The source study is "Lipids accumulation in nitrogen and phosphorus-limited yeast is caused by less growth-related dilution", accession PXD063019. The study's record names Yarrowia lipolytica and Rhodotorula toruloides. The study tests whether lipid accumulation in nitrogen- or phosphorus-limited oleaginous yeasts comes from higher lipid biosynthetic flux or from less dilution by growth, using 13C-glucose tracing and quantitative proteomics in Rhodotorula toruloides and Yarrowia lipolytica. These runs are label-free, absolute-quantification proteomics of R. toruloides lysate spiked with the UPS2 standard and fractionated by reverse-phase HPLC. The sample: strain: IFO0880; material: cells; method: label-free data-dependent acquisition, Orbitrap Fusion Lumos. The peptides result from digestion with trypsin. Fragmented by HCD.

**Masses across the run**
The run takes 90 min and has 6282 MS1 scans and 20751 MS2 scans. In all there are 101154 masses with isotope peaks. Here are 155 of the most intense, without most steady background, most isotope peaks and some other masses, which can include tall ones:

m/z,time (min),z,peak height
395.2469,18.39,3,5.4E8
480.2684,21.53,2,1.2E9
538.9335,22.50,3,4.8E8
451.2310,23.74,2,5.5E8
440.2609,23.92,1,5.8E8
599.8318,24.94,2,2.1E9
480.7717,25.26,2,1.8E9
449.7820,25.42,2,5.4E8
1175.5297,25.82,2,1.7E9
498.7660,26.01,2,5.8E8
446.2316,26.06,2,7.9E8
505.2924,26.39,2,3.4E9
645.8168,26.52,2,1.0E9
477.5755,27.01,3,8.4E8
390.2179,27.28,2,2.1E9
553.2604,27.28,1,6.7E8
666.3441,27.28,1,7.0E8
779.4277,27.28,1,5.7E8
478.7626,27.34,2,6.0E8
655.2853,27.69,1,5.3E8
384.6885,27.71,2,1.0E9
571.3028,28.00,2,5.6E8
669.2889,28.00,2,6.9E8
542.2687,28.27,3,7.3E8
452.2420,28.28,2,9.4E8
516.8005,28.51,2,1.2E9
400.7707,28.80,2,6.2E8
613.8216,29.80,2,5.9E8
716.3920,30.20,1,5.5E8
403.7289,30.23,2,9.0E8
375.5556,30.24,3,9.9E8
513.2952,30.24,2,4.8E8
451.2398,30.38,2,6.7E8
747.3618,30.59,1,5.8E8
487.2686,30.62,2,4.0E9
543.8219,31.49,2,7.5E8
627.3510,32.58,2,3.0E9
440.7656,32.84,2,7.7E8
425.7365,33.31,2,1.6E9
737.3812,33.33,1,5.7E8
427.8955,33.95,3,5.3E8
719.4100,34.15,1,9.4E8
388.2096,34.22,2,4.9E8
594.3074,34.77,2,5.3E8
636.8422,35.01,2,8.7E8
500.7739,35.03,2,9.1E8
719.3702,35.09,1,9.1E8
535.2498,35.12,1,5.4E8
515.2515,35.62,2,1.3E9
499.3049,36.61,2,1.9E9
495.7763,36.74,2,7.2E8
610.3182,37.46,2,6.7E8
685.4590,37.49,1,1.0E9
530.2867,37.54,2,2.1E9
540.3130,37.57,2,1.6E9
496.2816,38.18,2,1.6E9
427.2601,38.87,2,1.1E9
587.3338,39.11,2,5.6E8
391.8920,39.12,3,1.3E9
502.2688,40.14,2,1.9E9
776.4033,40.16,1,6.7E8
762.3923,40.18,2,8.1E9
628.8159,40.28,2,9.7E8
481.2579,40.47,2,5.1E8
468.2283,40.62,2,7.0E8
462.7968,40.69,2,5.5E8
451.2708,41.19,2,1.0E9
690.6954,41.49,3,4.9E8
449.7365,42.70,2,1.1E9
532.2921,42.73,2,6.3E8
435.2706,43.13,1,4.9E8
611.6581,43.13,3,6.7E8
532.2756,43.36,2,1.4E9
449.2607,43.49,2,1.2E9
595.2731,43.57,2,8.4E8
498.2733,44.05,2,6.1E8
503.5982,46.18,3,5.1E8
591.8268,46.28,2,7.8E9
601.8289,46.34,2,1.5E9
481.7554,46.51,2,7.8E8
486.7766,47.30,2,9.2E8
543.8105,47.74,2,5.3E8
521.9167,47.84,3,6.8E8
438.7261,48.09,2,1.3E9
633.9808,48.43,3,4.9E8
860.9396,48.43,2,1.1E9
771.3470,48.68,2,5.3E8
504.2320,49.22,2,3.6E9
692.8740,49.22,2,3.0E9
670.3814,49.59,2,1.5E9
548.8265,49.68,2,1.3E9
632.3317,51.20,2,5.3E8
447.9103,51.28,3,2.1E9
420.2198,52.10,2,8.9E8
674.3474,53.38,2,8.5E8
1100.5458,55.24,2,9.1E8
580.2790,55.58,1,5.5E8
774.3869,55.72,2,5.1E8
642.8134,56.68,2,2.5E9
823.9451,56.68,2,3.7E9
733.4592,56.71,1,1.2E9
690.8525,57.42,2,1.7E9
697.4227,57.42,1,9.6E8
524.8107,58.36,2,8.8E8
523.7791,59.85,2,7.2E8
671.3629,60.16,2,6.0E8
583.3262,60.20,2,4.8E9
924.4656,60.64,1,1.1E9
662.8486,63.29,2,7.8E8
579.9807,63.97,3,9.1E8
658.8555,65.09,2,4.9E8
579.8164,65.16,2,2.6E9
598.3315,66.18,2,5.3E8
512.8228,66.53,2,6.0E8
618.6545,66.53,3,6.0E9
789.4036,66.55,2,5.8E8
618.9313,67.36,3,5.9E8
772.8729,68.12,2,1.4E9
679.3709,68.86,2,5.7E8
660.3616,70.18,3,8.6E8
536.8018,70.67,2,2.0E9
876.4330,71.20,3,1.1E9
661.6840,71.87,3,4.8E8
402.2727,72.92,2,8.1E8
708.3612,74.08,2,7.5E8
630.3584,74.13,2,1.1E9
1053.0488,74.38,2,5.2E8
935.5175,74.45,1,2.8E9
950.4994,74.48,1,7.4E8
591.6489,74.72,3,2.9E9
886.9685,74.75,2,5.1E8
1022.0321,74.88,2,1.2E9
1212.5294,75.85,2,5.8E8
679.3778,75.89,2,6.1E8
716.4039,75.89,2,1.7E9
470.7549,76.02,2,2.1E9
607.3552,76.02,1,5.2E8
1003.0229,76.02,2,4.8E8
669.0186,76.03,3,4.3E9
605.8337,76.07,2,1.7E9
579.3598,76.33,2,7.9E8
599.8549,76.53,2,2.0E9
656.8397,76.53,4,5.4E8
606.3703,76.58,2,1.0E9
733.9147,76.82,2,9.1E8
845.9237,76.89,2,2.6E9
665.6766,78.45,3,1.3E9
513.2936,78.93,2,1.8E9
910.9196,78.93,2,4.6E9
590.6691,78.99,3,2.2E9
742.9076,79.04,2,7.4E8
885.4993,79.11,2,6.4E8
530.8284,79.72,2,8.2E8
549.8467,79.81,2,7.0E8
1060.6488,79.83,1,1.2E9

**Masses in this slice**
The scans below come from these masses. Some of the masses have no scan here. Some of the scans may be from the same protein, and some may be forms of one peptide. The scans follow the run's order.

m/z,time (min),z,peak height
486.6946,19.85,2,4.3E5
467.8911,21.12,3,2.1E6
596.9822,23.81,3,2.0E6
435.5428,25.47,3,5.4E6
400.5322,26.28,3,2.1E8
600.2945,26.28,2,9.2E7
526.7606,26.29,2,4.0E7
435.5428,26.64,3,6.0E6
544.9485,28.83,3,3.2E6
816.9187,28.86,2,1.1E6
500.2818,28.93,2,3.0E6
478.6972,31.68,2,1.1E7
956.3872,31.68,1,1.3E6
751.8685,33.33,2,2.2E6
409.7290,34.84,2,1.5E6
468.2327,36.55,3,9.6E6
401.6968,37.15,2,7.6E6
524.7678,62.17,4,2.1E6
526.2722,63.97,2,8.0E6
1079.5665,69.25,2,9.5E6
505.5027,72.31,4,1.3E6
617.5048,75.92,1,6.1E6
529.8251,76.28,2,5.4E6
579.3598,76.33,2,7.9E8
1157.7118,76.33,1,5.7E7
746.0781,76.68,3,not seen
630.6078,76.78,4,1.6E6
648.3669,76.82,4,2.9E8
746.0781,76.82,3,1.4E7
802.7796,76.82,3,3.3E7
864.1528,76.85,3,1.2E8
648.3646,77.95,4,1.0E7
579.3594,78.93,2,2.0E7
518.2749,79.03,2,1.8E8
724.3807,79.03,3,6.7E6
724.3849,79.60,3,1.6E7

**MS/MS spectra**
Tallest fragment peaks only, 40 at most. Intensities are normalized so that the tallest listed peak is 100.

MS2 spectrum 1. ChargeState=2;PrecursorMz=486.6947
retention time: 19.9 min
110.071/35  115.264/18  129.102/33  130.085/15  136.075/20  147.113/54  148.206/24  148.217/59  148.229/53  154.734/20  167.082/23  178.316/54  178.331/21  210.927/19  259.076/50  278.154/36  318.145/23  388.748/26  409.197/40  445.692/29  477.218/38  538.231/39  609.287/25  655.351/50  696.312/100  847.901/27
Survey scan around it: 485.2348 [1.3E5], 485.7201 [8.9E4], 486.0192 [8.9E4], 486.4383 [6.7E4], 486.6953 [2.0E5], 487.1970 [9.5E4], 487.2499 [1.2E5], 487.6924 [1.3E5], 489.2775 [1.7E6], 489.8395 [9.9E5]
Interpreted peaks: 147.11 = y1 +K, 278.15 = y2 +M, 409.20 = y3 +M, 538.23 = y4 +E, 696.31 = y6 +SA, 129.10 = y1-H2O, 130.09 = y1-NH3, 259.08 = b2-H2O
What it could be: {"EM[+15.9949]SAEMMK": 0.99}
Protein: Snf7-domain containing protein (FGENESH: predicted gene_3.276, A0A0K3C8C2)

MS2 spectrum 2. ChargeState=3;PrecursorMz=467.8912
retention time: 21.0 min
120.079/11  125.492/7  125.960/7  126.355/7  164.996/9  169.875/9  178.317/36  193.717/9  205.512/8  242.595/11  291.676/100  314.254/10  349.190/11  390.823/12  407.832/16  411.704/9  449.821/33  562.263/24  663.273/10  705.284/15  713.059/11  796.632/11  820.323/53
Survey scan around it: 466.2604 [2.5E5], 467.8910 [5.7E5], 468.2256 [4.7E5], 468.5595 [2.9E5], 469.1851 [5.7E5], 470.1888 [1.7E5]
Interpreted peaks: none made
What it could be: unassigned

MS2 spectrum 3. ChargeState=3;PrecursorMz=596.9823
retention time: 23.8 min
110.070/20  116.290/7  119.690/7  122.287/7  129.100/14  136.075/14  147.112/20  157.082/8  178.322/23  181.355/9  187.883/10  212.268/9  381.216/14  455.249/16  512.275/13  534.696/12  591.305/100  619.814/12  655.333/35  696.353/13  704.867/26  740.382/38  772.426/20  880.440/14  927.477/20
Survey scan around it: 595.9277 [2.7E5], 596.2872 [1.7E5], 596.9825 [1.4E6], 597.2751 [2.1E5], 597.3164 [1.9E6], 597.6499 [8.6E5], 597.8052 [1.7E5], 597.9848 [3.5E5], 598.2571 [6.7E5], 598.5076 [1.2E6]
Interpreted peaks: 147.11 = y1 +K, 381.22 = y3 +AY, 880.44 = y8, 772.43 = b7, 455.25 = b8++ +H, 512.28 = b9++ +N, 619.81 = b11++ +QS, 655.33 = b12++ +A, 704.87 = b13++ +V, 740.38 = b14++ +A, 696.35 = b13-NH3++, 591.31 = parent-NH3+++, 110.07 = Imm-H, 136.08 = Imm-Y
What it could be: {"RTLTVSNHNQSAVAYK": 0.99}
Protein: PapD-like protein (FGENESH: predicted gene_14.173, A0A0K3CPZ4)

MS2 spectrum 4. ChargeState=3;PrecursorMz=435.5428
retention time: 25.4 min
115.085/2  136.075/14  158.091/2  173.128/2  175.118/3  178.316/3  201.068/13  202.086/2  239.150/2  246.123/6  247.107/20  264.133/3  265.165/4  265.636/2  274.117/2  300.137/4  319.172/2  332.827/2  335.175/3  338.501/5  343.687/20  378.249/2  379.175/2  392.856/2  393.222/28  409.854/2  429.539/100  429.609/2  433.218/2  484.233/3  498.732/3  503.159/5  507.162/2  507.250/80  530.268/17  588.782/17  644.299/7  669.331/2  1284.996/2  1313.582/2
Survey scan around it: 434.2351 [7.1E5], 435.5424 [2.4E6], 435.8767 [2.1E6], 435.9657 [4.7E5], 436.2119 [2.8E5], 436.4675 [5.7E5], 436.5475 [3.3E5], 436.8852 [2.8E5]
Interpreted peaks: 175.12 = y1 +R, 319.17 = y3 +SG, 433.22 = y4 +N, 530.27 = y5 +P, 265.64 = y5++, 343.69 = y6++ +R, 393.22 = y7++ +V, 507.25 = y8++ +C[+125.0477], 338.50 = y8+++, 588.78 = y9++ +Y, 392.86 = y9+++, 158.09 = y1-NH3, 335.18 = y6-NH3++, 498.73 = y8-NH3++, 274.12 = b2-H2O, 503.16 = b3-NH3, 379.18 = b5-H2O++, 264.13 = a2, 429.54 = parent-H2O+++, 484.23 = C[+125.0477]VR internal, 136.08 = Imm-Y
What it could be: {"QYC[+125.0477]VRPNSGR": 0.99}
Protein: PapD-like protein (FGENESH: predicted gene_14.173, A0A0K3CPZ4)

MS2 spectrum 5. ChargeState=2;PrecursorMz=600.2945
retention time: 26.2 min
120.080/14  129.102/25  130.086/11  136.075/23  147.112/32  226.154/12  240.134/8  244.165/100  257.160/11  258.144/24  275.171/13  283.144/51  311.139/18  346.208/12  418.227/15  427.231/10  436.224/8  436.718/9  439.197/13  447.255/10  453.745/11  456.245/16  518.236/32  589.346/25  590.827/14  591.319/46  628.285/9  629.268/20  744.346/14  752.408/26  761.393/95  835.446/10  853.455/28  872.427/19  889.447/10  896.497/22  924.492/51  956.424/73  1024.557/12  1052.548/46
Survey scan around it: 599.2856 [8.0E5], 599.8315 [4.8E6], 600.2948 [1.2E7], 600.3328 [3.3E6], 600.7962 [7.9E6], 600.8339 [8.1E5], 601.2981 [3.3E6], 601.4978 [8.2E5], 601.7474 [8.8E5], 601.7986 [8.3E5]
Interpreted peaks: 147.11 = y1 +K, 244.17 = y2 +P, 456.25 = y4 +PD, 761.39 = y7 +PAH, 889.45 = y8 +Q, 311.14 = b2 +FY, 439.20 = b3 +Q, 744.35 = b6 +PAH, 956.42 = b8 +PD, 129.10 = y1-H2O, 130.09 = y1-NH3, 226.15 = y2-H2O, 872.43 = y8-NH3, 436.22 = y8-H2O++, 436.72 = y8-NH3++, 518.24 = b4-H2O, 283.14 = a2, 120.08 = Imm-F, 136.08 = Imm-Y
What it could be: {"FYQPAHPDPK": 0.99}
Protein: Coatomer subunit zeta (RHTO0S_05e03334g, A0A061B0A6)
Another precursor seems to contribute: RVAYVYTAQK [z=2] - 275.17 = y2, 346.21 = y3, 447.26 = y4, 589.35 = b5, 752.41 = b6, 853.46 = b7, 924.49 = b8, 1052.55 = b9

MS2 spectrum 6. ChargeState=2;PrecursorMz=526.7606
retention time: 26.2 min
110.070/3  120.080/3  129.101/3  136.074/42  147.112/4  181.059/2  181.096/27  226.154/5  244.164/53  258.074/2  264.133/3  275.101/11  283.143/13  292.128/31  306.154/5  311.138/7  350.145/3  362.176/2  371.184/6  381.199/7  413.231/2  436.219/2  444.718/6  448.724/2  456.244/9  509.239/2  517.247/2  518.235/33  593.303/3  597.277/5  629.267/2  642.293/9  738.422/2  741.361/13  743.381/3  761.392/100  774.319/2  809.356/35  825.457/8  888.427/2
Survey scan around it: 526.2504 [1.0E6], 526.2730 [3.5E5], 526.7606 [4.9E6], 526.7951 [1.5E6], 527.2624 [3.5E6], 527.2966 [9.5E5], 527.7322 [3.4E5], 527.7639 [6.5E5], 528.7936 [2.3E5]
Against scan 5, the neutral mass is about 147.07 Da lighter. The two peak together, so the shorter may have broken off the longer in the ion source. The peaks in common include scan 5's y1, y2, y4 and y7. Moved by the same mass: scan 5's b3 to 292.13 (b2 here), b6 to 597.28 (b5 here), b8 to 809.36 (b7 here).
Interpreted peaks: 147.11 = y1 +K, 244.16 = y2 +P, 456.24 = y4 +PD, 593.30 = y5 +H, 761.39 = y7 +PA, 381.20 = y7++, 292.13 = b2 +YQ, 597.28 = b5 +PAH, 809.36 = b7 +PD, 129.10 = y1-H2O, 226.15 = y2-H2O, 743.38 = y7-H2O, 436.22 = y8-H2O++, 275.10 = b2-NH3, 264.13 = a2, 306.15 = PAH internal, 350.15 = HPD internal, 518.24 = PAHPD internal, 110.07 = Imm-H, 136.07 = Imm-Y
What it could be: {"YQPAHPDPK": 0.99}
Protein: Coatomer subunit zeta (RHTO0S_05e03334g, A0A061B0A6)

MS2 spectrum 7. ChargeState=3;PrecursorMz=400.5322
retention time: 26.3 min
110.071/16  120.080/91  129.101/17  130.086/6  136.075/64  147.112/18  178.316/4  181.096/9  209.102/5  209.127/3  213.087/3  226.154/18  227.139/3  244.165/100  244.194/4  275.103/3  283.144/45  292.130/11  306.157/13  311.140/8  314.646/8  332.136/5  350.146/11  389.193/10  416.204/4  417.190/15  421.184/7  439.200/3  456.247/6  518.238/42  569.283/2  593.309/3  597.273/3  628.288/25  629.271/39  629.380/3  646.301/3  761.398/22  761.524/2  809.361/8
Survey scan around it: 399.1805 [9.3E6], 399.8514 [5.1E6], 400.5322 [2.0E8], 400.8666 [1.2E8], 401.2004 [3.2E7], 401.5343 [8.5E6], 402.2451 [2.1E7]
Same neutral mass as scan 5, at another charge and at about the same time. Shared peaks include that scan's b2, b3, y1, y2, y4 and y7.
Interpreted peaks: 147.11 = y1 +K, 244.17 = y2 +P, 456.25 = y4 +PD, 593.31 = y5 +H, 761.40 = y7 +PA, 311.14 = b2 +FY, 439.20 = b3 +Q, 129.10 = y1-H2O, 130.09 = y1-NH3, 226.15 = y2-H2O, 227.14 = y2-NH3, 421.18 = b3-H2O, 518.24 = b4-H2O, 283.14 = a2, 209.10 = AH internal, 213.09 = PD internal, 292.13 = YQ internal, 306.16 = PAH internal, 350.15 = HPD internal, 110.07 = Imm-H, 120.08 = Imm-F, 136.08 = Imm-Y
What it could be: {"FYQPAHPDPK": 0.99}
Protein: Coatomer subunit zeta (RHTO0S_05e03334g, A0A061B0A6)

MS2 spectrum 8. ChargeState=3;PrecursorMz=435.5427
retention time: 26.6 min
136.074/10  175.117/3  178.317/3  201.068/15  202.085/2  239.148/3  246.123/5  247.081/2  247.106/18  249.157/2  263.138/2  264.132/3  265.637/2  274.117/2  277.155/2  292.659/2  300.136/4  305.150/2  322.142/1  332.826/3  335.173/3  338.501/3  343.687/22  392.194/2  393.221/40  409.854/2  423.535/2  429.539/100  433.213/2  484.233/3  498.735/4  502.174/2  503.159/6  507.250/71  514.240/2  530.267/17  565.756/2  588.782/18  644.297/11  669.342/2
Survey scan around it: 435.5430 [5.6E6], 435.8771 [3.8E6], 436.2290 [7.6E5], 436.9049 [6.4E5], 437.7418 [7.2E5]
Same precursor as scan 4. The peaks in common include scan 4's y4, y5, y5++, y6++, y7++, y8++, y8+++ and y9++.
Interpreted peaks: 175.12 = y1 +R, 433.21 = y4 +NSG, 530.27 = y5 +P, 265.64 = y5++, 343.69 = y6++ +R, 393.22 = y7++ +V, 507.25 = y8++ +C[+125.0477], 338.50 = y8+++, 588.78 = y9++ +Y, 565.76 = b9++, 669.34 = y6-NH3, 335.17 = y6-NH3++, 498.74 = y8-NH3++, 274.12 = b2-H2O, 502.17 = b3-H2O, 503.16 = b3-NH3, 264.13 = a2, 429.54 = parent-H2O+++, 484.23 = C[+125.0477]VR internal, 136.07 = Imm-Y
What it could be: {"QYC[+125.0477]VRPNSGR": 0.99}
Protein: PapD-like protein (FGENESH: predicted gene_14.173, A0A0K3CPZ4)

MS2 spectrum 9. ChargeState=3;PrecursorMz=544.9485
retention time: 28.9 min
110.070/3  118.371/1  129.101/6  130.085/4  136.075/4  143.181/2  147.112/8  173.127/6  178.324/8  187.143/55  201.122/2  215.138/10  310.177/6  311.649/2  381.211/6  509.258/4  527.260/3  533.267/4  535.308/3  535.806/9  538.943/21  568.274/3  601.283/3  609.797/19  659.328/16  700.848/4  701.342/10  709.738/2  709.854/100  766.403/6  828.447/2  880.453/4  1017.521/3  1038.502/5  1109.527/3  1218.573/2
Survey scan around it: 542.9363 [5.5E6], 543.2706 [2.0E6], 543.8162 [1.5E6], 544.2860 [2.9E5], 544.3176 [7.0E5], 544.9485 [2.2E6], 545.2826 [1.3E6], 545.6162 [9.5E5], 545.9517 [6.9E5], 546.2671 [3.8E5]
Relative to scan 3, this peptide measures about 156.10 Da lighter. Recurring here: scan 3's y1, y3 and y8.
Interpreted peaks: 147.11 = y1 +K, 310.18 = y2 +Y, 381.21 = y3 +A, 766.40 = y7, 880.45 = y8 +N, 1017.52 = y9 +H, 509.26 = y9++, 1218.57 = y11 +SN, 609.80 = y11++, 659.33 = y12++ +V, 709.85 = y13++ +T, 215.14 = b2 +TL, 129.10 = y1-H2O, 130.09 = y1-NH3, 601.28 = y11-NH3++, 700.85 = y13-H2O++, 701.34 = y13-NH3++, 568.27 = b11-H2O++, 187.14 = a2, 538.94 = parent-H2O+++, 173.13 = TV-CO internal, 201.12 = TV internal, 110.07 = Imm-H, 136.08 = Imm-Y
What it could be: {"TLTVSNHNQSAVAYK": 0.99}
Protein: PapD-like protein (FGENESH: predicted gene_14.173, A0A0K3CPZ4)

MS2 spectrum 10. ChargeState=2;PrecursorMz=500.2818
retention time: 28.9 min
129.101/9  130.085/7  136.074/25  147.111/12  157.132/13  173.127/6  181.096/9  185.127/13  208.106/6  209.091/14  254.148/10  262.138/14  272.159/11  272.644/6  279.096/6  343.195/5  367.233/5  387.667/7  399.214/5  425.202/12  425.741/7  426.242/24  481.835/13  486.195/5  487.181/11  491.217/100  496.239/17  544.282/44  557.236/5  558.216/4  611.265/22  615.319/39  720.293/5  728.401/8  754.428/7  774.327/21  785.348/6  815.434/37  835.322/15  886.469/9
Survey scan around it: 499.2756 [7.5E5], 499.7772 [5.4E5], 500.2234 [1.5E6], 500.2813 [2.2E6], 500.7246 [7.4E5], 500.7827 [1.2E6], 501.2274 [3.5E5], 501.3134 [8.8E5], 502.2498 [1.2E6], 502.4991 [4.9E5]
Interpreted peaks: 544.28 = y5, 272.64 = y5++, 615.32 = y6 +A, 728.40 = y7 +I, 815.43 = y8 +S, 886.47 = y9 +A, 185.13 = b2 +LA, 272.16 = b3 +S, 399.21 = y8-H2O++, 254.15 = b3-H2O, 367.23 = b4-H2O, 157.13 = a2, 343.20 = ASIA internal
What it could be: {"LASIAPQGSR": 0.99}
Protein: Mediator complex subunit 16 C-terminal domain-containing protein (FGENESH: predicted gene_7.519, A0A0K3CHA9)

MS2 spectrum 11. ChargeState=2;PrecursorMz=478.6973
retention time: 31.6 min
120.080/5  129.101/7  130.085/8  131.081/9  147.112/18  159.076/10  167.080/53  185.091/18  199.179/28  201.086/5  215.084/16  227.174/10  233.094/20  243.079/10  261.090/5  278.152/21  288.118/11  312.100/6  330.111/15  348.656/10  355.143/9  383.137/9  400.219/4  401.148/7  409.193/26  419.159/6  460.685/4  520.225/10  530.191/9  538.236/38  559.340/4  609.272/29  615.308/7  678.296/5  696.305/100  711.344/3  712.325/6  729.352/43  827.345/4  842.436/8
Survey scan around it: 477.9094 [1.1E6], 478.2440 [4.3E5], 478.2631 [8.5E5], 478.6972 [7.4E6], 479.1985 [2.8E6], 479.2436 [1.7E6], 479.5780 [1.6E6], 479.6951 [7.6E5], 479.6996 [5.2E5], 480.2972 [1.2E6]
Relative to scan 1, this peptide measures about 15.99 Da lighter. Shared peaks include that scan's y1, y2, y3, y4 and y6.
Interpreted peaks: 147.11 = y1 +K, 278.15 = y2 +M, 409.19 = y3 +M, 538.24 = y4 +E, 609.27 = y5 +A, 696.31 = y6 +S, 348.66 = y6++, 827.35 = y7 +M, 261.09 = b2 +EM, 419.16 = b4 +SA, 129.10 = y1-H2O, 130.09 = y1-NH3, 520.23 = y4-H2O, 678.30 = y6-H2O, 243.08 = b2-H2O, 330.11 = b3-H2O, 401.15 = b4-H2O, 530.19 = b5-H2O, 233.09 = a2, 131.08 = SA-CO internal, 159.08 = SA internal, 201.09 = AE internal, 288.12 = SAE internal
What it could be: {"EMSAEMMK": 0.99}
Protein: Snf7-domain containing protein (FGENESH: predicted gene_3.276, A0A0K3C8C2)

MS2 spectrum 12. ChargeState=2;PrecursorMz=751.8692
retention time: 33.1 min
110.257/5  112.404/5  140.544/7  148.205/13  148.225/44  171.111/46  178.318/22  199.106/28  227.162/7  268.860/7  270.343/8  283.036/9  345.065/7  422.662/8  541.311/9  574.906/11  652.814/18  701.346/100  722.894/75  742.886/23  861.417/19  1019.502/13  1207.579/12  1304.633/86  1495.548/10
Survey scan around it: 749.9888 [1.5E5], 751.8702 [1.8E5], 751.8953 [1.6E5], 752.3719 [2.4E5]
Interpreted peaks: 861.42 = y9, 1019.50 = y11 +SA, 1207.58 = y13 +ST, 1304.63 = y14 +P, 652.81 = y14++, 701.35 = y15++ +P, 199.11 = b2 +TP, 171.11 = a2
What it could be: {"TPPSTSAGGIGDVSEK": 0.45, "TPPSTSAGGLGDVSEK": 0.45}
The sequence fits with Ile and with Leu.
Protein: BY PROTMAP: gi|472584894|gb|EMS22469.1| ATP-binding cassette, subfamily B (MDR/TAP), member 1 [Rhodosporidium toruloides NP11] gi|647400971|emb|CDR46869.1| RHTO0S13e02740g1_1 [Rhodosporidium torulo... (FGENESH: predicted gene_18.8, A0A0K3CVY7)

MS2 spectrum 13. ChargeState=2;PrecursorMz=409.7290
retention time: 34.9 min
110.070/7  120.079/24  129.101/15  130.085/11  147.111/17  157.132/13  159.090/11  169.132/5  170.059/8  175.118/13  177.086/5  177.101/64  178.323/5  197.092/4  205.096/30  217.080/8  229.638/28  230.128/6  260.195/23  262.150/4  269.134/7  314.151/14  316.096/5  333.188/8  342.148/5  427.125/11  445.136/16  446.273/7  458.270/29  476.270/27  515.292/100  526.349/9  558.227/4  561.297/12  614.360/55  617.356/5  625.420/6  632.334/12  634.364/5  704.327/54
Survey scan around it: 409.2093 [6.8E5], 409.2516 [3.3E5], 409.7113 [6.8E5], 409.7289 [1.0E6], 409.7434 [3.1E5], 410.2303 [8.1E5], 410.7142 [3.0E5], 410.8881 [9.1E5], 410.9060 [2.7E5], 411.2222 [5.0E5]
Interpreted peaks: 175.12 = y1 +R, 262.15 = y2 +S, 458.27 = y4 +PV, 229.64 = y4++, 515.29 = y5 +G, 614.36 = y6 +V, 205.10 = b2 +GF, 177.10 = a2, 120.08 = Imm-F
What it could be: {"GFVGPVSR": 0.85}
Protein: Proteophosphoglycan ppg4 (FGENESH: predicted gene_6.331, A0A0K3CF14)
Another precursor seems to contribute: WADISAR [z=2] - 333.19 = y3, 446.27 = y4, 561.30 = y5, 632.33 = y6

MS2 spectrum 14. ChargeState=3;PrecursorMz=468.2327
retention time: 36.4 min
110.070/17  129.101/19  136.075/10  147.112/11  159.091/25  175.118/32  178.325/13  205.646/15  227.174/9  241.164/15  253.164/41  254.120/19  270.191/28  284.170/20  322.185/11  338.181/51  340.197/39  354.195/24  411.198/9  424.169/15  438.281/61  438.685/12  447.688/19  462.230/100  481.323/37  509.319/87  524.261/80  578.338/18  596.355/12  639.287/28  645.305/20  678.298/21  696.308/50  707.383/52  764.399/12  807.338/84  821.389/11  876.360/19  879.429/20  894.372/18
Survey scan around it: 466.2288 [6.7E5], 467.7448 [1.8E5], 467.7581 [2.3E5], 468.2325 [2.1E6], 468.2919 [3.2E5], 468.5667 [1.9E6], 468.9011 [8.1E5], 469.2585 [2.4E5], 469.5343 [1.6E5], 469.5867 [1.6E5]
Interpreted peaks: none made
What it could be: no confident match

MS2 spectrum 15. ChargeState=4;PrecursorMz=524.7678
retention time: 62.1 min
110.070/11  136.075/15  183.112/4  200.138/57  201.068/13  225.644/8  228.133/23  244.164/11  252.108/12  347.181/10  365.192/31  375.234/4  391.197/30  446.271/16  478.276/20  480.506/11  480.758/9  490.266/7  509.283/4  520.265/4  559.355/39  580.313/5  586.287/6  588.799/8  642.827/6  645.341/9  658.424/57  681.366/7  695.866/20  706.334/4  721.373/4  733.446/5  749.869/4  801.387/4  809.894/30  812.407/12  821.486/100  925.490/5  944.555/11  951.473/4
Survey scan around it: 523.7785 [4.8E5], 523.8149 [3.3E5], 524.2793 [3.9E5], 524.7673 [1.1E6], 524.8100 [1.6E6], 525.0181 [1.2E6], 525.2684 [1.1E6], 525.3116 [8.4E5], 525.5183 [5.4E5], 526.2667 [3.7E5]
Interpreted peaks: 244.16 = y2 +PK, 509.28 = y4 +QH, 580.31 = y5 +A, 681.37 = y6 +T, 812.41 = y7 +M, 925.49 = y8 +L, 588.80 = y10++ +NH, 645.34 = y11++ +L, 695.87 = y12++ +T, 809.89 = y13++ +C[+125.0477], 252.11 = b2 +HN, 365.19 = b3 +L, 478.28 = b4 +L, 706.33 = b5 +C[+125.0477], 586.29 = b9++, 391.20 = b9+++, 642.83 = b10++ +L, 801.39 = y13-NH3++, 347.18 = b3-H2O, 749.87 = b12-H2O++, 520.27 = parent-H2O++++, 110.07 = Imm-H
What it could be: {"HNLLC[+125.0477]TLNHLMTAQHPK": 0.50, "HNLIC[+125.0477]TLNHIMTAQHPK": 0.50}
The sequence fits with Ile and with Leu.
Protein: Putative 50s ribosomal protein l19 (FGENESH: predicted gene_6.330, A0A0K3CG46)
Another precursor seems to contribute: NLYVIAVTR [z=2] - 228.13 = b2, 375.23 = y3, 446.27 = y4, 490.27 = b4, 559.36 = y5, 658.42 = y6, 821.49 = y7

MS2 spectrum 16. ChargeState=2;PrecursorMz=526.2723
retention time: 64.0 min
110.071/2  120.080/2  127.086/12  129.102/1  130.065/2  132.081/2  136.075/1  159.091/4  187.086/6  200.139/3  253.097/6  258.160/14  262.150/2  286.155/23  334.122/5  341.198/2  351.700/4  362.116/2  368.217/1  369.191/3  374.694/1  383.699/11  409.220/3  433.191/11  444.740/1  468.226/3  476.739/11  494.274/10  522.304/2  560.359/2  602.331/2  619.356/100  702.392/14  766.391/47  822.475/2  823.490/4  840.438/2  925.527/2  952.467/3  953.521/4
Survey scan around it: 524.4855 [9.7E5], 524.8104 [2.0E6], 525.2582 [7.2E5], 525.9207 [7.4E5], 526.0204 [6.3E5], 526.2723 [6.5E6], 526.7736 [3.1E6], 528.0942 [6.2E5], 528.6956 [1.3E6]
Interpreted peaks: 262.15 = y2 +SR, 409.22 = y3 +F, 522.30 = y4 +L, 619.36 = y5 +P, 766.39 = y6 +M[+15.9949], 383.70 = y6++, 952.47 = y7 +W, 476.74 = y7++, 286.16 = b2 +VW, 433.19 = b3 +M[+15.9949], 602.33 = y5-NH3, 702.39 = y6-CH4SO, 351.70 = y6-CH4SO++, 374.69 = y6-H2O++, 444.74 = y7-CH4SO++, 468.23 = y7-NH3++, 369.19 = b3-CH4SO, 258.16 = a2, 494.27 = parent-CH4SO++, 334.12 = WM[+15.9949] internal, 120.08 = Imm-F, 159.09 = Imm-W
What it could be: {"VWM[+15.9949]PLFSR": 0.99}
Protein: Putative 50s ribosomal protein l19 (FGENESH: predicted gene_6.330, A0A0K3CG46)

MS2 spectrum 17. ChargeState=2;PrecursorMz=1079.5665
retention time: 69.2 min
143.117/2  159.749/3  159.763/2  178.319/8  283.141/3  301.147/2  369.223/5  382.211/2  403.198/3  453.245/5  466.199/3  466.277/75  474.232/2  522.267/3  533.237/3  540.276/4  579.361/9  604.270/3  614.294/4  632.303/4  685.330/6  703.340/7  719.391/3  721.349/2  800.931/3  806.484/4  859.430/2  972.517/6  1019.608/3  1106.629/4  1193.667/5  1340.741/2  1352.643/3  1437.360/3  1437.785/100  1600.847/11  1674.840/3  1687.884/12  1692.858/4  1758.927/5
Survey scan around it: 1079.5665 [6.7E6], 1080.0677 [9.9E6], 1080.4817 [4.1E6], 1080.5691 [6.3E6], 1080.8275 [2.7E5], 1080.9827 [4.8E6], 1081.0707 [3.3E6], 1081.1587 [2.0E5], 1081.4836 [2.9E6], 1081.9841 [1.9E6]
Interpreted peaks: 369.22 = y3 +PPR, 466.28 = y4 +P, 579.36 = y5 +I, 806.48 = y7 +QV, 1019.61 = y9 +NV, 1106.63 = y10 +S, 1193.67 = y11 +S, 1340.74 = y12 +F, 1437.79 = y13 +P, 719.39 = y13++, 1600.85 = y14 +Y, 800.93 = y14++, 1687.88 = y15 +S, 1758.93 = y16 +A, 721.35 = b8, 1352.64 = b14, 1692.86 = b17 +QVI, 382.21 = b5-H2O, 453.25 = b6-H2O, 540.28 = b7-H2O, 703.34 = b8-H2O, 1674.84 = b17-H2O, 143.12 = a2, 533.24 = PFSSN internal, 632.30 = PFSSNV internal
What it could be: {"AVAGTASYPFSSNVQVIPPPR": 0.99}
Protein: Putative 50s ribosomal protein l19 (FGENESH: predicted gene_6.330, A0A0K3CG46)

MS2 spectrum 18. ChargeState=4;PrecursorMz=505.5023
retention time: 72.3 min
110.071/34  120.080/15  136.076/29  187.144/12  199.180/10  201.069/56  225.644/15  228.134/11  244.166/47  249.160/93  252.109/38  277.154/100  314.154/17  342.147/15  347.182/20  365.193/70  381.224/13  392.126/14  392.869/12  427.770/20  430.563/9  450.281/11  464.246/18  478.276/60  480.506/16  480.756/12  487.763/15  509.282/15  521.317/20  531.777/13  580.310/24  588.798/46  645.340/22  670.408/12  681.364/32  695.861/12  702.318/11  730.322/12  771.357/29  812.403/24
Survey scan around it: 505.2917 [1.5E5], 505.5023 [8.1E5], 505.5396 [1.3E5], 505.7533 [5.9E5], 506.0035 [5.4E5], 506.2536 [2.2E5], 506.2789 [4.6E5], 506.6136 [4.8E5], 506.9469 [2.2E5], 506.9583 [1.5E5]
Interpreted peaks: 244.17 = y2 +PK, 381.22 = y3 +H, 509.28 = y4 +Q, 580.31 = y5 +A, 681.36 = y6 +T, 812.40 = y7 +M, 531.78 = y9++ +HI, 588.80 = y10++ +N, 392.87 = y10+++, 645.34 = y11++ +L, 430.56 = y11+++, 695.86 = y12++ +T, 464.25 = y12+++, 771.36 = y13++ +C[+47.9847], 252.11 = b2 +HN, 365.19 = b3 +L, 478.28 = b4 +I, 730.32 = b6 +C[+47.9847]T, 347.18 = b3-H2O, 450.28 = a4, 702.32 = a6, 228.13 = NL internal, 110.07 = Imm-H
What it could be: {"HNLIC[+47.9847]TLNHIMTAQHPK": 0.85}
Protein: Putative 50s ribosomal protein l19 (FGENESH: predicted gene_6.330, A0A0K3CG46)

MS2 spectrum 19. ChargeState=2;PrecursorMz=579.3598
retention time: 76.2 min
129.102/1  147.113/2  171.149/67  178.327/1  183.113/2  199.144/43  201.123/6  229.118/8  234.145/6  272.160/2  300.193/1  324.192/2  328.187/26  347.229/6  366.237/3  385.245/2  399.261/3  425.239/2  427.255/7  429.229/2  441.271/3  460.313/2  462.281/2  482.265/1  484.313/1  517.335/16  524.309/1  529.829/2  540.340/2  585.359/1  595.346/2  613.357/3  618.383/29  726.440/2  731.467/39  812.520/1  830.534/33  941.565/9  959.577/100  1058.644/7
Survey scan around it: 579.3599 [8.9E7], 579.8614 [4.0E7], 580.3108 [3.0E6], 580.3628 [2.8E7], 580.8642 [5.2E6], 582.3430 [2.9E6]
Interpreted peaks: 147.11 = y1 +K, 234.15 = y2 +S, 347.23 = y3 +L, 460.31 = y4 +L, 517.34 = y5 +G, 618.38 = y6 +T, 731.47 = y7 +L, 366.24 = y7++, 830.53 = y8 +V, 959.58 = y9 +E, 1058.64 = y10 +V, 529.83 = y10++, 199.14 = b2 +VV, 328.19 = b3 +E, 427.26 = b4 +V, 540.34 = b5 +L, 129.10 = y1-H2O, 812.52 = y8-H2O, 941.57 = y9-H2O, 171.15 = a2, 300.19 = a3, 399.26 = a4, 183.11 = LS-H2O internal, 201.12 = LS internal, 229.12 = VE internal, 272.16 = LTG internal, 385.25 = LTGL internal, 441.27 = VEVL internal
What it could be: {"VVEVLTGLLSK": 0.99}
Protein: 3-isopropylmalate dehydrogenase (FGENESH: predicted gene_5.120, A0A0K3CAD4)

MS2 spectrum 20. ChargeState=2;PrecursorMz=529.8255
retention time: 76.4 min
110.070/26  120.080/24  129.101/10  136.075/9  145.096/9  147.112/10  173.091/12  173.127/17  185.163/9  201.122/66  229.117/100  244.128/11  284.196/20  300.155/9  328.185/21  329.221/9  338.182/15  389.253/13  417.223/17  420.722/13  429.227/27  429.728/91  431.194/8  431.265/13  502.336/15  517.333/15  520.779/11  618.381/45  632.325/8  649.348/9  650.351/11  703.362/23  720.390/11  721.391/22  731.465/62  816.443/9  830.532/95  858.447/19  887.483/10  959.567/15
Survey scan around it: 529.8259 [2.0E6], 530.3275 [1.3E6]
Relative to scan 19, this peptide measures about 99.07 Da lighter. Recurring here: that scan's y1, y5, y6, y7, y8 and y9. Moved by the same mass: that scan's b3 to 229.12 (b2 here), b4 to 328.19 (b3 here).
Interpreted peaks: 147.11 = y1 +K, 517.33 = y5, 618.38 = y6 +T, 731.47 = y7 +L, 830.53 = y8 +V, 959.57 = y9 +E, 229.12 = b2 +VE, 328.19 = b3 +V, 129.10 = y1-H2O, 329.22 = y3-H2O, 201.12 = a2, 284.20 = GLL internal
What it could be: {"VEVLTGLLSK": 0.99}
Protein: 3-isopropylmalate dehydrogenase (FGENESH: predicted gene_5.120, A0A0K3CAD4)

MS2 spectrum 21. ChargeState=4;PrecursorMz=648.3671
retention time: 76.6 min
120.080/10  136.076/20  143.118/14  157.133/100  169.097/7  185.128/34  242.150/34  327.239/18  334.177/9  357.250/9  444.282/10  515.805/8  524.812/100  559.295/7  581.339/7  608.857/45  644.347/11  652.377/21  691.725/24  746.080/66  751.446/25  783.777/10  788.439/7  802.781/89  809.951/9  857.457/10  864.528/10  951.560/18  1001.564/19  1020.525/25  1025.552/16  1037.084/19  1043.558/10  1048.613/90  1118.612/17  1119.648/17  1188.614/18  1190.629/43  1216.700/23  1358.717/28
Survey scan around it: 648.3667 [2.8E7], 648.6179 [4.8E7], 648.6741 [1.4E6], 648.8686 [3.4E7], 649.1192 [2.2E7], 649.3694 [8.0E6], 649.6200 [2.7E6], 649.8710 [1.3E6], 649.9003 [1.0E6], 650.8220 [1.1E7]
Interpreted peaks: 357.25 = y3 +PLK, 444.28 = y4 +S, 581.34 = y5 +H, 652.38 = y6 +A, 751.45 = y7 +V, 864.53 = y8 +L, 951.56 = y9 +S, 1048.61 = y10 +P, 524.81 = y10++, 1119.65 = y11 +A, 1216.70 = y12 +P, 608.86 = y12++, 809.95 = y16++, 1001.56 = y19++ +NIR, 1037.08 = y20++ +A, 691.73 = y20+++, 1118.61 = y21++ +Y, 746.08 = y21+++, 783.78 = y22+++ +L, 802.78 = y23+++ +G, 185.13 = b2 +AL, 242.15 = b3 +G, 515.81 = y10-H2O++, 157.13 = a2, 169.10 = PA internal, 334.18 = GLY internal, 120.08 = Imm-F, 136.08 = Imm-Y
What it could be: {"ALGLYANIRPASFPAPSLVAHSPLK": 0.99}
Protein: 3-isopropylmalate dehydrogenase (FGENESH: predicted gene_5.120, A0A0K3CAD4)

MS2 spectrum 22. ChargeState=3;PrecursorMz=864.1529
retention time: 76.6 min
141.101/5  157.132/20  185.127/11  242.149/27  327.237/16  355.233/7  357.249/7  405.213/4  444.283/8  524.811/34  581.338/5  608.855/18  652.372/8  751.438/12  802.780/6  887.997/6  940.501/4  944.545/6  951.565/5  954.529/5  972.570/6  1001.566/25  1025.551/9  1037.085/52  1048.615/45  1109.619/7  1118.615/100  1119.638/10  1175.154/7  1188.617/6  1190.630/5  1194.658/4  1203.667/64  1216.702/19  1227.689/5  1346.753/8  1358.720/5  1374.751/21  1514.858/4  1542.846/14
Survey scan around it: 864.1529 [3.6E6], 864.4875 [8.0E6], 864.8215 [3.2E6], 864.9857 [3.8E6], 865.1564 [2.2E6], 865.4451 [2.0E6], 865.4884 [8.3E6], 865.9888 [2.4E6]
The same neutral mass as scan 21, in a different charge state and at about the same time. Recurring here: scan 21's y10++, y11, y12, y12++, y19++, y20++, y21++ and y23+++.
Interpreted peaks: 357.25 = y3 +PLK, 444.28 = y4 +S, 581.34 = y5 +H, 652.37 = y6 +A, 751.44 = y7 +V, 951.57 = y9 +SL, 1048.62 = y10 +P, 524.81 = y10++, 1119.64 = y11 +A, 1216.70 = y12 +P, 608.86 = y12++, 888.00 = y17++, 944.55 = y18++ +I, 1001.57 = y19++ +N, 1037.09 = y20++ +A, 1118.62 = y21++ +Y, 1175.15 = y22++ +L, 1203.67 = y23++ +G, 802.78 = y23+++, 185.13 = b2 +AL, 242.15 = b3 +G, 355.23 = b4 +L, 972.57 = b9, 1227.69 = b12 +PAS, 1374.75 = b13 +F, 1542.85 = b15 +PA, 1346.75 = y13-NH3, 1109.62 = y21-H2O++, 1194.66 = y23-H2O++, 157.13 = a2, 327.24 = a4, 405.21 = GLYA internal
What it could be: {"ALGLYANIRPASFPAPSLVAHSPLK": 0.99}
Protein: 3-isopropylmalate dehydrogenase (FGENESH: predicted gene_5.120, A0A0K3CAD4)

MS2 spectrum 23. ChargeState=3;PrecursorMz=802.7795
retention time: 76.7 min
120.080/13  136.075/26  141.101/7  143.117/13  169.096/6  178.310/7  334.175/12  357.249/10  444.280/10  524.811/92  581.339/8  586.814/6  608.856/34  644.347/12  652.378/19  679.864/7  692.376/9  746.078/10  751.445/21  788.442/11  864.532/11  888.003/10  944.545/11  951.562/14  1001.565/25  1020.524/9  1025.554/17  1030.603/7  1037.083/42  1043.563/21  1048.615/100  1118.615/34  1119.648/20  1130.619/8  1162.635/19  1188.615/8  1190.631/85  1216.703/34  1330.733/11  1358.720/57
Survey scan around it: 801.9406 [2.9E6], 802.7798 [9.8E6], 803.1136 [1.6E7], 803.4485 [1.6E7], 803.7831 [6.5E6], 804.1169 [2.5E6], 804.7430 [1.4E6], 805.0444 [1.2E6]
Compared with scan 22, this peptide measures about 184.12 Da lighter. The two peak together, so the shorter may have broken off the longer in the ion source. The peaks in common include scan 22's y11, y12, y12++, y17++, y18++, y19++, y20++ and y21++. Shifted by that mass: scan 22's b9 to 788.44 (b7 here), b12 to 1043.56 (b10 here), b13 to 1190.63 (b11 here), b15 to 1358.72 (b13 here).
Interpreted peaks: 357.25 = y3 +PLK, 444.28 = y4 +S, 581.34 = y5 +H, 652.38 = y6 +A, 751.45 = y7 +V, 864.53 = y8 +L, 951.56 = y9 +S, 1048.62 = y10 +P, 524.81 = y10++, 1119.65 = y11 +A, 1216.70 = y12 +P, 608.86 = y12++, 888.00 = y17++, 944.55 = y18++ +I, 1001.57 = y19++ +N, 1037.08 = y20++ +A, 1118.62 = y21++ +Y, 746.08 = y21+++, 334.18 = b3 +GLY, 788.44 = b7, 1043.56 = b10 +PAS, 1190.63 = b11 +F, 644.35 = b12++ +P, 1358.72 = b13 +A, 679.86 = b13++, 1025.55 = b20++, 1130.62 = b22++ +PL, 1030.60 = y10-H2O, 586.81 = b11-H2O++, 143.12 = a2, 1162.64 = a11, 1330.73 = a13, 141.10 = PA-CO internal, 169.10 = PA internal, 120.08 = Imm-F, 136.08 = Imm-Y
What it could be: {"GLYANIRPASFPAPSLVAHSPLK": 0.99}
Protein: 3-isopropylmalate dehydrogenase (FGENESH: predicted gene_5.120, A0A0K3CAD4)

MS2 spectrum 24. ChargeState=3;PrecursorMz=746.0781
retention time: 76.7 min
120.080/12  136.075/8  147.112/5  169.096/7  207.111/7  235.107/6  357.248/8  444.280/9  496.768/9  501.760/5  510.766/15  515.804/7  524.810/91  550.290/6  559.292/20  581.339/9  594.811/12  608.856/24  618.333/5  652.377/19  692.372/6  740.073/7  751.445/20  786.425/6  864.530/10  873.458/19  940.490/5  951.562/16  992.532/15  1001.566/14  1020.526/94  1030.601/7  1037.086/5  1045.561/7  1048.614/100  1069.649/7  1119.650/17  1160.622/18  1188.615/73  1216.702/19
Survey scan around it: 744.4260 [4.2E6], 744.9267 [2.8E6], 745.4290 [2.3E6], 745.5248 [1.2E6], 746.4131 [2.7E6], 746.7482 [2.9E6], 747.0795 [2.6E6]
Against scan 23, this peptide measures about 170.10 Da lighter. Recurring here: scan 23's y9, y10, y10++, y11, y12, y12++, y19++ and y20++. Moved by the same mass, divided by the ion's charge: scan 23's b7 to 618.33 (b5 here), b10 to 873.46 (b8 here), b11 to 1020.53 (b9 here), b12++ to 559.29 (b10++ here), b13 to 1188.62 (b11 here).
Interpreted peaks: 147.11 = y1 +K, 357.25 = y3 +PL, 444.28 = y4 +S, 581.34 = y5 +H, 652.38 = y6 +A, 751.45 = y7 +V, 864.53 = y8 +L, 951.56 = y9 +S, 1048.61 = y10 +P, 524.81 = y10++, 1119.65 = y11 +A, 1216.70 = y12 +P, 608.86 = y12++, 1001.57 = y19++, 1037.09 = y20++ +A, 235.11 = b2 +YA, 618.33 = b5 +NIR, 786.43 = b7 +PA, 873.46 = b8 +S, 1020.53 = b9 +F, 510.77 = b9++, 559.29 = b10++ +P, 1188.62 = b11 +A, 594.81 = b11++, 940.49 = b18++, 1045.56 = b20++ +PL, 1030.60 = y10-H2O, 515.80 = y10-H2O++, 501.76 = b9-H2O++, 550.29 = b10-H2O++, 207.11 = a2, 992.53 = a9, 1160.62 = a11, 740.07 = parent-H2O+++, 169.10 = PA internal, 120.08 = Imm-F, 136.08 = Imm-Y
What it could be: {"YANIRPASFPAPSLVAHSPLK": 0.99}
Protein: 3-isopropylmalate dehydrogenase (FGENESH: predicted gene_5.120, A0A0K3CAD4)

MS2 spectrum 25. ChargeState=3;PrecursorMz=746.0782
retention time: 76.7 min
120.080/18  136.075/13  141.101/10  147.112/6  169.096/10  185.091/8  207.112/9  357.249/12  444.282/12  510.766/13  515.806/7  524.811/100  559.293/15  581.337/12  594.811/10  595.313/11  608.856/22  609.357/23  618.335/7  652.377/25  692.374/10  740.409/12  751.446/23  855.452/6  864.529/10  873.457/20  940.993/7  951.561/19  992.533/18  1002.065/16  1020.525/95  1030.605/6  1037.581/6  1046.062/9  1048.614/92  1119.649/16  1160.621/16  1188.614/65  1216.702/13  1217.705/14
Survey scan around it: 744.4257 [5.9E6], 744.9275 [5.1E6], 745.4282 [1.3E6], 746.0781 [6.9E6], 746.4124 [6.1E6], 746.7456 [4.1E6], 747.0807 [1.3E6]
The same precursor as scan 24 and at about the same time. Recurring here: that scan's y7, y8, y9, y10, y10++, y11, y12 and y12++.
Interpreted peaks: 147.11 = y1 +K, 357.25 = y3 +PL, 444.28 = y4 +S, 581.34 = y5 +H, 652.38 = y6 +A, 751.45 = y7 +V, 864.53 = y8 +L, 951.56 = y9 +S, 1048.61 = y10 +P, 524.81 = y10++, 1119.65 = y11 +A, 1216.70 = y12 +P, 608.86 = y12++, 618.34 = b5, 873.46 = b8 +PAS, 1020.53 = b9 +F, 510.77 = b9++, 559.29 = b10++ +P, 1188.61 = b11 +A, 594.81 = b11++, 1030.61 = y10-H2O, 515.81 = y10-H2O++, 855.45 = b8-H2O, 207.11 = a2, 992.53 = a9, 1160.62 = a11, 740.41 = parent-NH3+++, 141.10 = PA-CO internal, 169.10 = PA internal, 185.09 = PS internal, 120.08 = Imm-F, 136.08 = Imm-Y, 595.31 = b11++ iso1, 609.36 = y12++ iso1, 1217.71 = y12 iso1
What it could be: {"YANIRPASFPAPSLVAHSPLK": 0.99}
Protein: 3-isopropylmalate dehydrogenase (FGENESH: predicted gene_5.120, A0A0K3CAD4)

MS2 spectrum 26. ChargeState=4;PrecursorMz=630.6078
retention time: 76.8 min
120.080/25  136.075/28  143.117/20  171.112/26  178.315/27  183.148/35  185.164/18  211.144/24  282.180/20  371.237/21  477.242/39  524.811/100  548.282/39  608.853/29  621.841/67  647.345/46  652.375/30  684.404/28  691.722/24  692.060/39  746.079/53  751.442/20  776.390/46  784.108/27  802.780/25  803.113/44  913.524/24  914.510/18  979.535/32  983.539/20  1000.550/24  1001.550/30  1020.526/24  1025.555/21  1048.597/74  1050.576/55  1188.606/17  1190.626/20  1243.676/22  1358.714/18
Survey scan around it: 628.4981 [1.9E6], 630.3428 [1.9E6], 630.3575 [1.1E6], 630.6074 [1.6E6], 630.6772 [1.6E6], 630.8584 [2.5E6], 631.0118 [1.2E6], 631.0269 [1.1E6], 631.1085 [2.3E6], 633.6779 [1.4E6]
Relative to scan 22, this peptide measures about 71.03 Da lighter. Shared peaks include scan 22's y6, y7, y10, y10++, y12++, y19++ and y23+++. Shifted by that mass: that scan's b3 to 171.11 (b2 here).
Interpreted peaks: 652.38 = y6, 751.44 = y7 +V, 1048.60 = y10 +PSL, 524.81 = y10++, 608.85 = y12++ +PA, 1001.55 = y19++, 691.72 = y20+++ +A, 746.08 = y21+++ +Y, 802.78 = y23+++ +GL, 171.11 = b2 +LG, 143.12 = a2, 120.08 = Imm-F, 136.08 = Imm-Y, 692.06 = y20+++ iso1, 803.11 = y23+++ iso1
What it could be: {"LGLYANIRPASFPAPSLVAHSPLK": 0.90}
Protein: 3-isopropylmalate dehydrogenase (FGENESH: predicted gene_5.120, A0A0K3CAD4)

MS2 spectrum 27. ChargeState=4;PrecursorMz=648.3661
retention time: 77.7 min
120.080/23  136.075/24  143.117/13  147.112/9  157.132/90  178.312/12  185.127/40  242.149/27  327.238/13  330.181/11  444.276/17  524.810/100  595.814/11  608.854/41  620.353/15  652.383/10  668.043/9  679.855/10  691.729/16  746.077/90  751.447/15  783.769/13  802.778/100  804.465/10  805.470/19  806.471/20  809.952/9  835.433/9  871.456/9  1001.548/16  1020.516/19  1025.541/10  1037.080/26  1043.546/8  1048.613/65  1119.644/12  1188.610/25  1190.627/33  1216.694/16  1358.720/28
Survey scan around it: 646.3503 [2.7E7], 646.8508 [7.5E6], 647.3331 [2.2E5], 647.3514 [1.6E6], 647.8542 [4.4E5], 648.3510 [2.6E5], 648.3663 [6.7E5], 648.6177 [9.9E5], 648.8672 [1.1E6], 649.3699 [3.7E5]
The same neutral mass as scan 22, in a different charge state. The peaks in common include scan 22's y10, y10++, y11, y12, y12++, y19++, y20++ and y23+++.
Interpreted peaks: 147.11 = y1 +K, 444.28 = y4 +SPL, 652.38 = y6 +AH, 751.45 = y7 +V, 1048.61 = y10 +PSL, 524.81 = y10++, 1119.64 = y11 +A, 1216.69 = y12 +P, 608.85 = y12++, 809.95 = y16++, 1001.55 = y19++ +NIR, 668.04 = y19+++, 1037.08 = y20++ +A, 691.73 = y20+++, 746.08 = y21+++ +Y, 783.77 = y22+++ +L, 802.78 = y23+++ +G, 185.13 = b2 +AL, 242.15 = b3 +G, 157.13 = a2, 120.08 = Imm-F, 136.08 = Imm-Y
What it could be: {"ALGLYANIRPASFPAPSLVAHSPLK": 0.99}
Protein: 3-isopropylmalate dehydrogenase (FGENESH: predicted gene_5.120, A0A0K3CAD4)

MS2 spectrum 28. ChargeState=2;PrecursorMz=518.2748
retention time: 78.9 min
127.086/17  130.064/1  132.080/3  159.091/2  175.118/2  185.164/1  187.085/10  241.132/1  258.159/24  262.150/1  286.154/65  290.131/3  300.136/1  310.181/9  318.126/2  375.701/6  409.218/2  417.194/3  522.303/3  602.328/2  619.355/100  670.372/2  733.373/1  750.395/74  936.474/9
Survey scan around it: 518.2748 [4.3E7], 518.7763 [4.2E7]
Relative to scan 16, the neutral mass is about 15.99 Da lighter. Shared peaks include that scan's b2, y2, y3, y4 and y5. Moved by the same mass, divided by the ion's charge: that scan's b3 to 417.19, y6 to 750.40, y6++ to 375.70, y7 to 936.47.
Interpreted peaks: 175.12 = y1 +R, 262.15 = y2 +S, 409.22 = y3 +F, 522.30 = y4 +L, 619.36 = y5 +P, 310.18 = y5++, 750.40 = y6 +M, 375.70 = y6++, 936.47 = y7 +W, 286.15 = b2 +VW, 417.19 = b3 +M, 602.33 = y5-NH3, 733.37 = y6-NH3, 258.16 = a2, 290.13 = WM-CO internal, 318.13 = WM internal, 159.09 = Imm-W
What it could be: {"VWMPLFSR": 0.99}
Protein: Putative 50s ribosomal protein l19 (FGENESH: predicted gene_6.330, A0A0K3CG46)

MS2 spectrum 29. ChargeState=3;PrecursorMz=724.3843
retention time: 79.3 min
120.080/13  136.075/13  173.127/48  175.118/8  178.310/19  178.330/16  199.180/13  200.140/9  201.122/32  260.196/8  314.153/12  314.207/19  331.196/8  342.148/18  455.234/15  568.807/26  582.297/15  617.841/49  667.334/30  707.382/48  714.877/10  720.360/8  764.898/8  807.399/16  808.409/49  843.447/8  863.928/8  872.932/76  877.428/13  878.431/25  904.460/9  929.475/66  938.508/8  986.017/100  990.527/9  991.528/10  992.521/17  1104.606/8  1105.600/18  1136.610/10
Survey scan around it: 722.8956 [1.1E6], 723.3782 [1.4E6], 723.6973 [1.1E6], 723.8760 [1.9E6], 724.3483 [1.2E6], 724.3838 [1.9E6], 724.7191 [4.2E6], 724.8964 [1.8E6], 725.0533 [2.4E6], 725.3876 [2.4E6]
Interpreted peaks: 260.20 = y2 +LK, 707.38 = y12++, 764.90 = y13++ +D, 808.41 = y14++ +S, 872.93 = y15++ +E, 929.48 = y16++ +L, 986.02 = y17++ +L, 201.12 = b2 +TV, 314.21 = b3 +L, 863.93 = y15-H2O++, 173.13 = a2
What it could be: {"TVLLESDPSEEERLEALLK": 0.90}
Protein: Large ribosomal subunit protein mL40 (FGENESH: predicted gene_5.458, A0A0K3CEQ8)

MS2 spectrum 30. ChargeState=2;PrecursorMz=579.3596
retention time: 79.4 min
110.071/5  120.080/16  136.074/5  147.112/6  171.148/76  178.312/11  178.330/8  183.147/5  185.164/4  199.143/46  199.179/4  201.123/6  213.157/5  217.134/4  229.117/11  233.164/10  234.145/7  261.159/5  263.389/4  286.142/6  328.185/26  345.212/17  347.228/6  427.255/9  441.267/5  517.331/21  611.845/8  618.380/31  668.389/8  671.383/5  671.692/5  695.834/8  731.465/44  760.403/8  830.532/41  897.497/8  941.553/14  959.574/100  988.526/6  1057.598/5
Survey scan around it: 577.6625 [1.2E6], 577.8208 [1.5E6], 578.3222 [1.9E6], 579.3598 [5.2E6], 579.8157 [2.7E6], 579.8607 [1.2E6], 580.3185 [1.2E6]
The same precursor as scan 19, but 3 min later. Recurring here: that scan's y1, y2, y3, y5, y6, y7, y8 and y9.
Interpreted peaks: 147.11 = y1 +K, 234.15 = y2 +S, 347.23 = y3 +L, 517.33 = y5 +GL, 618.38 = y6 +T, 731.47 = y7 +L, 830.53 = y8 +V, 959.57 = y9 +E, 199.14 = b2 +VV, 328.19 = b3 +E, 427.26 = b4 +V, 941.55 = y9-H2O, 171.15 = a2, 185.16 = VL-CO internal, 201.12 = LS internal, 213.16 = VL internal, 229.12 = VE internal, 441.27 = VEVL internal
What it could be: {"VVEVLTGLLSK": 0.99}
Protein: 3-isopropylmalate dehydrogenase (FGENESH: predicted gene_5.120, A0A0K3CAD4)

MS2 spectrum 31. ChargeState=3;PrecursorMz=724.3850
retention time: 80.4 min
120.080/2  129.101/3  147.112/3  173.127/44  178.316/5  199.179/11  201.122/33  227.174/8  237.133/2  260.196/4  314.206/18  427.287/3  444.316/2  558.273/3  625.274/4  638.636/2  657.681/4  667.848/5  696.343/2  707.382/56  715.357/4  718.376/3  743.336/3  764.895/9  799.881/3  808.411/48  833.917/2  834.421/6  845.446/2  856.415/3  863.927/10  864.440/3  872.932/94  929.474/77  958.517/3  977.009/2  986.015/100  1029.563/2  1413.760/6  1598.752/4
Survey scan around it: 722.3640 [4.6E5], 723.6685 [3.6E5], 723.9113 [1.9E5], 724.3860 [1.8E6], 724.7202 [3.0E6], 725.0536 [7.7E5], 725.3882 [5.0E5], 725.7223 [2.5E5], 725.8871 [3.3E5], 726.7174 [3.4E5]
Same precursor as scan 29. The peaks in common include that scan's b3, y2, y12++, y13++, y14++, y15++, y16++ and y17++.
Interpreted peaks: 147.11 = y1 +K, 260.20 = y2 +L, 444.32 = y4 +AL, 1413.76 = y12, 707.38 = y12++, 764.90 = y13++ +D, 808.41 = y14++ +S, 872.93 = y15++ +E, 929.47 = y16++ +L, 986.02 = y17++ +L, 657.68 = y17+++, 201.12 = b2 +TV, 314.21 = b3 +L, 427.29 = b4 +L, 129.10 = y1-H2O, 863.93 = y15-H2O++, 977.01 = y17-H2O++, 173.13 = a2, 718.38 = parent-H2O+++, 199.18 = LL-CO internal, 227.17 = LL internal
What it could be: {"TVLLESDPSEEERLEALLK": 0.99}
Protein: Large ribosomal subunit protein mL40 (FGENESH: predicted gene_5.458, A0A0K3CEQ8)

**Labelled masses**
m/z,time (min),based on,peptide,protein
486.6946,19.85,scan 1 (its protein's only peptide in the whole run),EM[+15.9949]SAEMMK,Snf7-domain containing protein (A0A0K3C8C2) (rests on one peptide)
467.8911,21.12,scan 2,not assigned,-
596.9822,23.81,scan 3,RTLTVSNHNQSAVAYK,PapD-like protein (A0A0K3CPZ4)
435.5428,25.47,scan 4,QYC[+125.0477]VRPNSGR,PapD-like protein (A0A0K3CPZ4)
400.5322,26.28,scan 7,FYQPAHPDPK,Coatomer subunit zeta (A0A061B0A6)
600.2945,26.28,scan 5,FYQPAHPDPK,Coatomer subunit zeta (A0A061B0A6)
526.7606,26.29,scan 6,YQPAHPDPK,Coatomer subunit zeta (A0A061B0A6)
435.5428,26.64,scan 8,QYC[+125.0477]VRPNSGR,PapD-like protein (A0A0K3CPZ4)
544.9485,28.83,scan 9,TLTVSNHNQSAVAYK,PapD-like protein (A0A0K3CPZ4)
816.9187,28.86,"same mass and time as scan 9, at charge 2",TLTVSNHNQSAVAYK,PapD-like protein (A0A0K3CPZ4)
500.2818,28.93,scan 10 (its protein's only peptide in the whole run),LASIAPQGSR,Mediator complex subunit 16 C-terminal domain-containing protein (A0A0K3CHA9) (rests on one peptide)
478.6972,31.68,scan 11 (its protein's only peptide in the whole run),EMSAEMMK,Snf7-domain containing protein (A0A0K3C8C2) (rests on one peptide)
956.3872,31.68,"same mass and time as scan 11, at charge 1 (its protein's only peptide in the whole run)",EMSAEMMK,Snf7-domain containing protein (A0A0K3C8C2) (rests on one peptide)
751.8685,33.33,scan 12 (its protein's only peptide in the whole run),TPPSTSAGGIGDVSEK (I or L uncertain),"BY PROTMAP: gi|472584894|gb|EMS22469.1| ATP-binding cassette, subfamily B (MDR/TAP), member 1 [Rhodosporidium toruloides NP11] gi|647400971|emb|CDR46869.1| RHTO0S13e02740g1_1 [Rhodosporidium torulo... (A0A0K3CVY7) (rests on one peptide)"
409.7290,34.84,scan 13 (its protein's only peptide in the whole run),GFVGPVSR,Proteophosphoglycan ppg4 (A0A0K3CF14) (rests on one peptide)
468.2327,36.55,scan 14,not assigned,-
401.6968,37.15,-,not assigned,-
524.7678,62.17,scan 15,HNLLC[+125.0477]TLNHLMTAQHPK (I or L uncertain),Putative 50s ribosomal protein l19 (A0A0K3CG46)
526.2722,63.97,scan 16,VWM[+15.9949]PLFSR,Putative 50s ribosomal protein l19 (A0A0K3CG46)
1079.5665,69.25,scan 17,AVAGTASYPFSSNVQVIPPPR,Putative 50s ribosomal protein l19 (A0A0K3CG46)
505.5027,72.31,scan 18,HNLIC[+47.9847]TLNHIMTAQHPK,Putative 50s ribosomal protein l19 (A0A0K3CG46)
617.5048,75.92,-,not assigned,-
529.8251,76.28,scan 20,VEVLTGLLSK,3-isopropylmalate dehydrogenase (A0A0K3CAD4)
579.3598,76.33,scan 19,VVEVLTGLLSK,3-isopropylmalate dehydrogenase (A0A0K3CAD4)
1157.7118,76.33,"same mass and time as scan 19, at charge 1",VVEVLTGLLSK,3-isopropylmalate dehydrogenase (A0A0K3CAD4)
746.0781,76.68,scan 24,YANIRPASFPAPSLVAHSPLK,3-isopropylmalate dehydrogenase (A0A0K3CAD4)
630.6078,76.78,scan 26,LGLYANIRPASFPAPSLVAHSPLK,3-isopropylmalate dehydrogenase (A0A0K3CAD4)
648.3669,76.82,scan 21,ALGLYANIRPASFPAPSLVAHSPLK,3-isopropylmalate dehydrogenase (A0A0K3CAD4)
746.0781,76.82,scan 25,YANIRPASFPAPSLVAHSPLK,3-isopropylmalate dehydrogenase (A0A0K3CAD4)
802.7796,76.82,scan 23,GLYANIRPASFPAPSLVAHSPLK,3-isopropylmalate dehydrogenase (A0A0K3CAD4)
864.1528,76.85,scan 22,ALGLYANIRPASFPAPSLVAHSPLK,3-isopropylmalate dehydrogenase (A0A0K3CAD4)
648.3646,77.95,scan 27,ALGLYANIRPASFPAPSLVAHSPLK,3-isopropylmalate dehydrogenase (A0A0K3CAD4)
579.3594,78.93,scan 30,VVEVLTGLLSK,3-isopropylmalate dehydrogenase (A0A0K3CAD4)
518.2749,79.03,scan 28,VWMPLFSR,Putative 50s ribosomal protein l19 (A0A0K3CG46)
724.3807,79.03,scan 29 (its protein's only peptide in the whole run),TVLLESDPSEEERLEALLK,Large ribosomal subunit protein mL40 (A0A0K3CEQ8) (rests on one peptide)
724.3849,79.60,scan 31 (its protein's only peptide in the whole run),TVLLESDPSEEERLEALLK,Large ribosomal subunit protein mL40 (A0A0K3CEQ8) (rests on one peptide)

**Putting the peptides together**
- Scans 3, 4, 8 and 9: 3 peptides of PapD-like protein (FGENESH: predicted gene_14.173, A0A0K3CPZ4). These scans cover residues 23-38 and 46-55 of its 352 residues.
- Scans 5, 6 and 7: 2 peptides of Coatomer subunit zeta (RHTO0S_05e03334g, A0A061B0A6). These scans cover residues 25-34 of its 193 residues.
- Scans 15, 16, 17, 18 and 28: 4 peptides of Putative 50s ribosomal protein l19 (FGENESH: predicted gene_6.330, A0A0K3CG46). These scans cover residues 36-56, 70-86 and 89-96 of its 242 residues.
- Scans 19, 20, 21, 22, 23, 24, 25, 26, 27 and 30: 6 peptides of 3-isopropylmalate dehydrogenase (FGENESH: predicted gene_5.120, A0A0K3CAD4). These scans cover residues 97-121 and 367-377 of its 378 residues.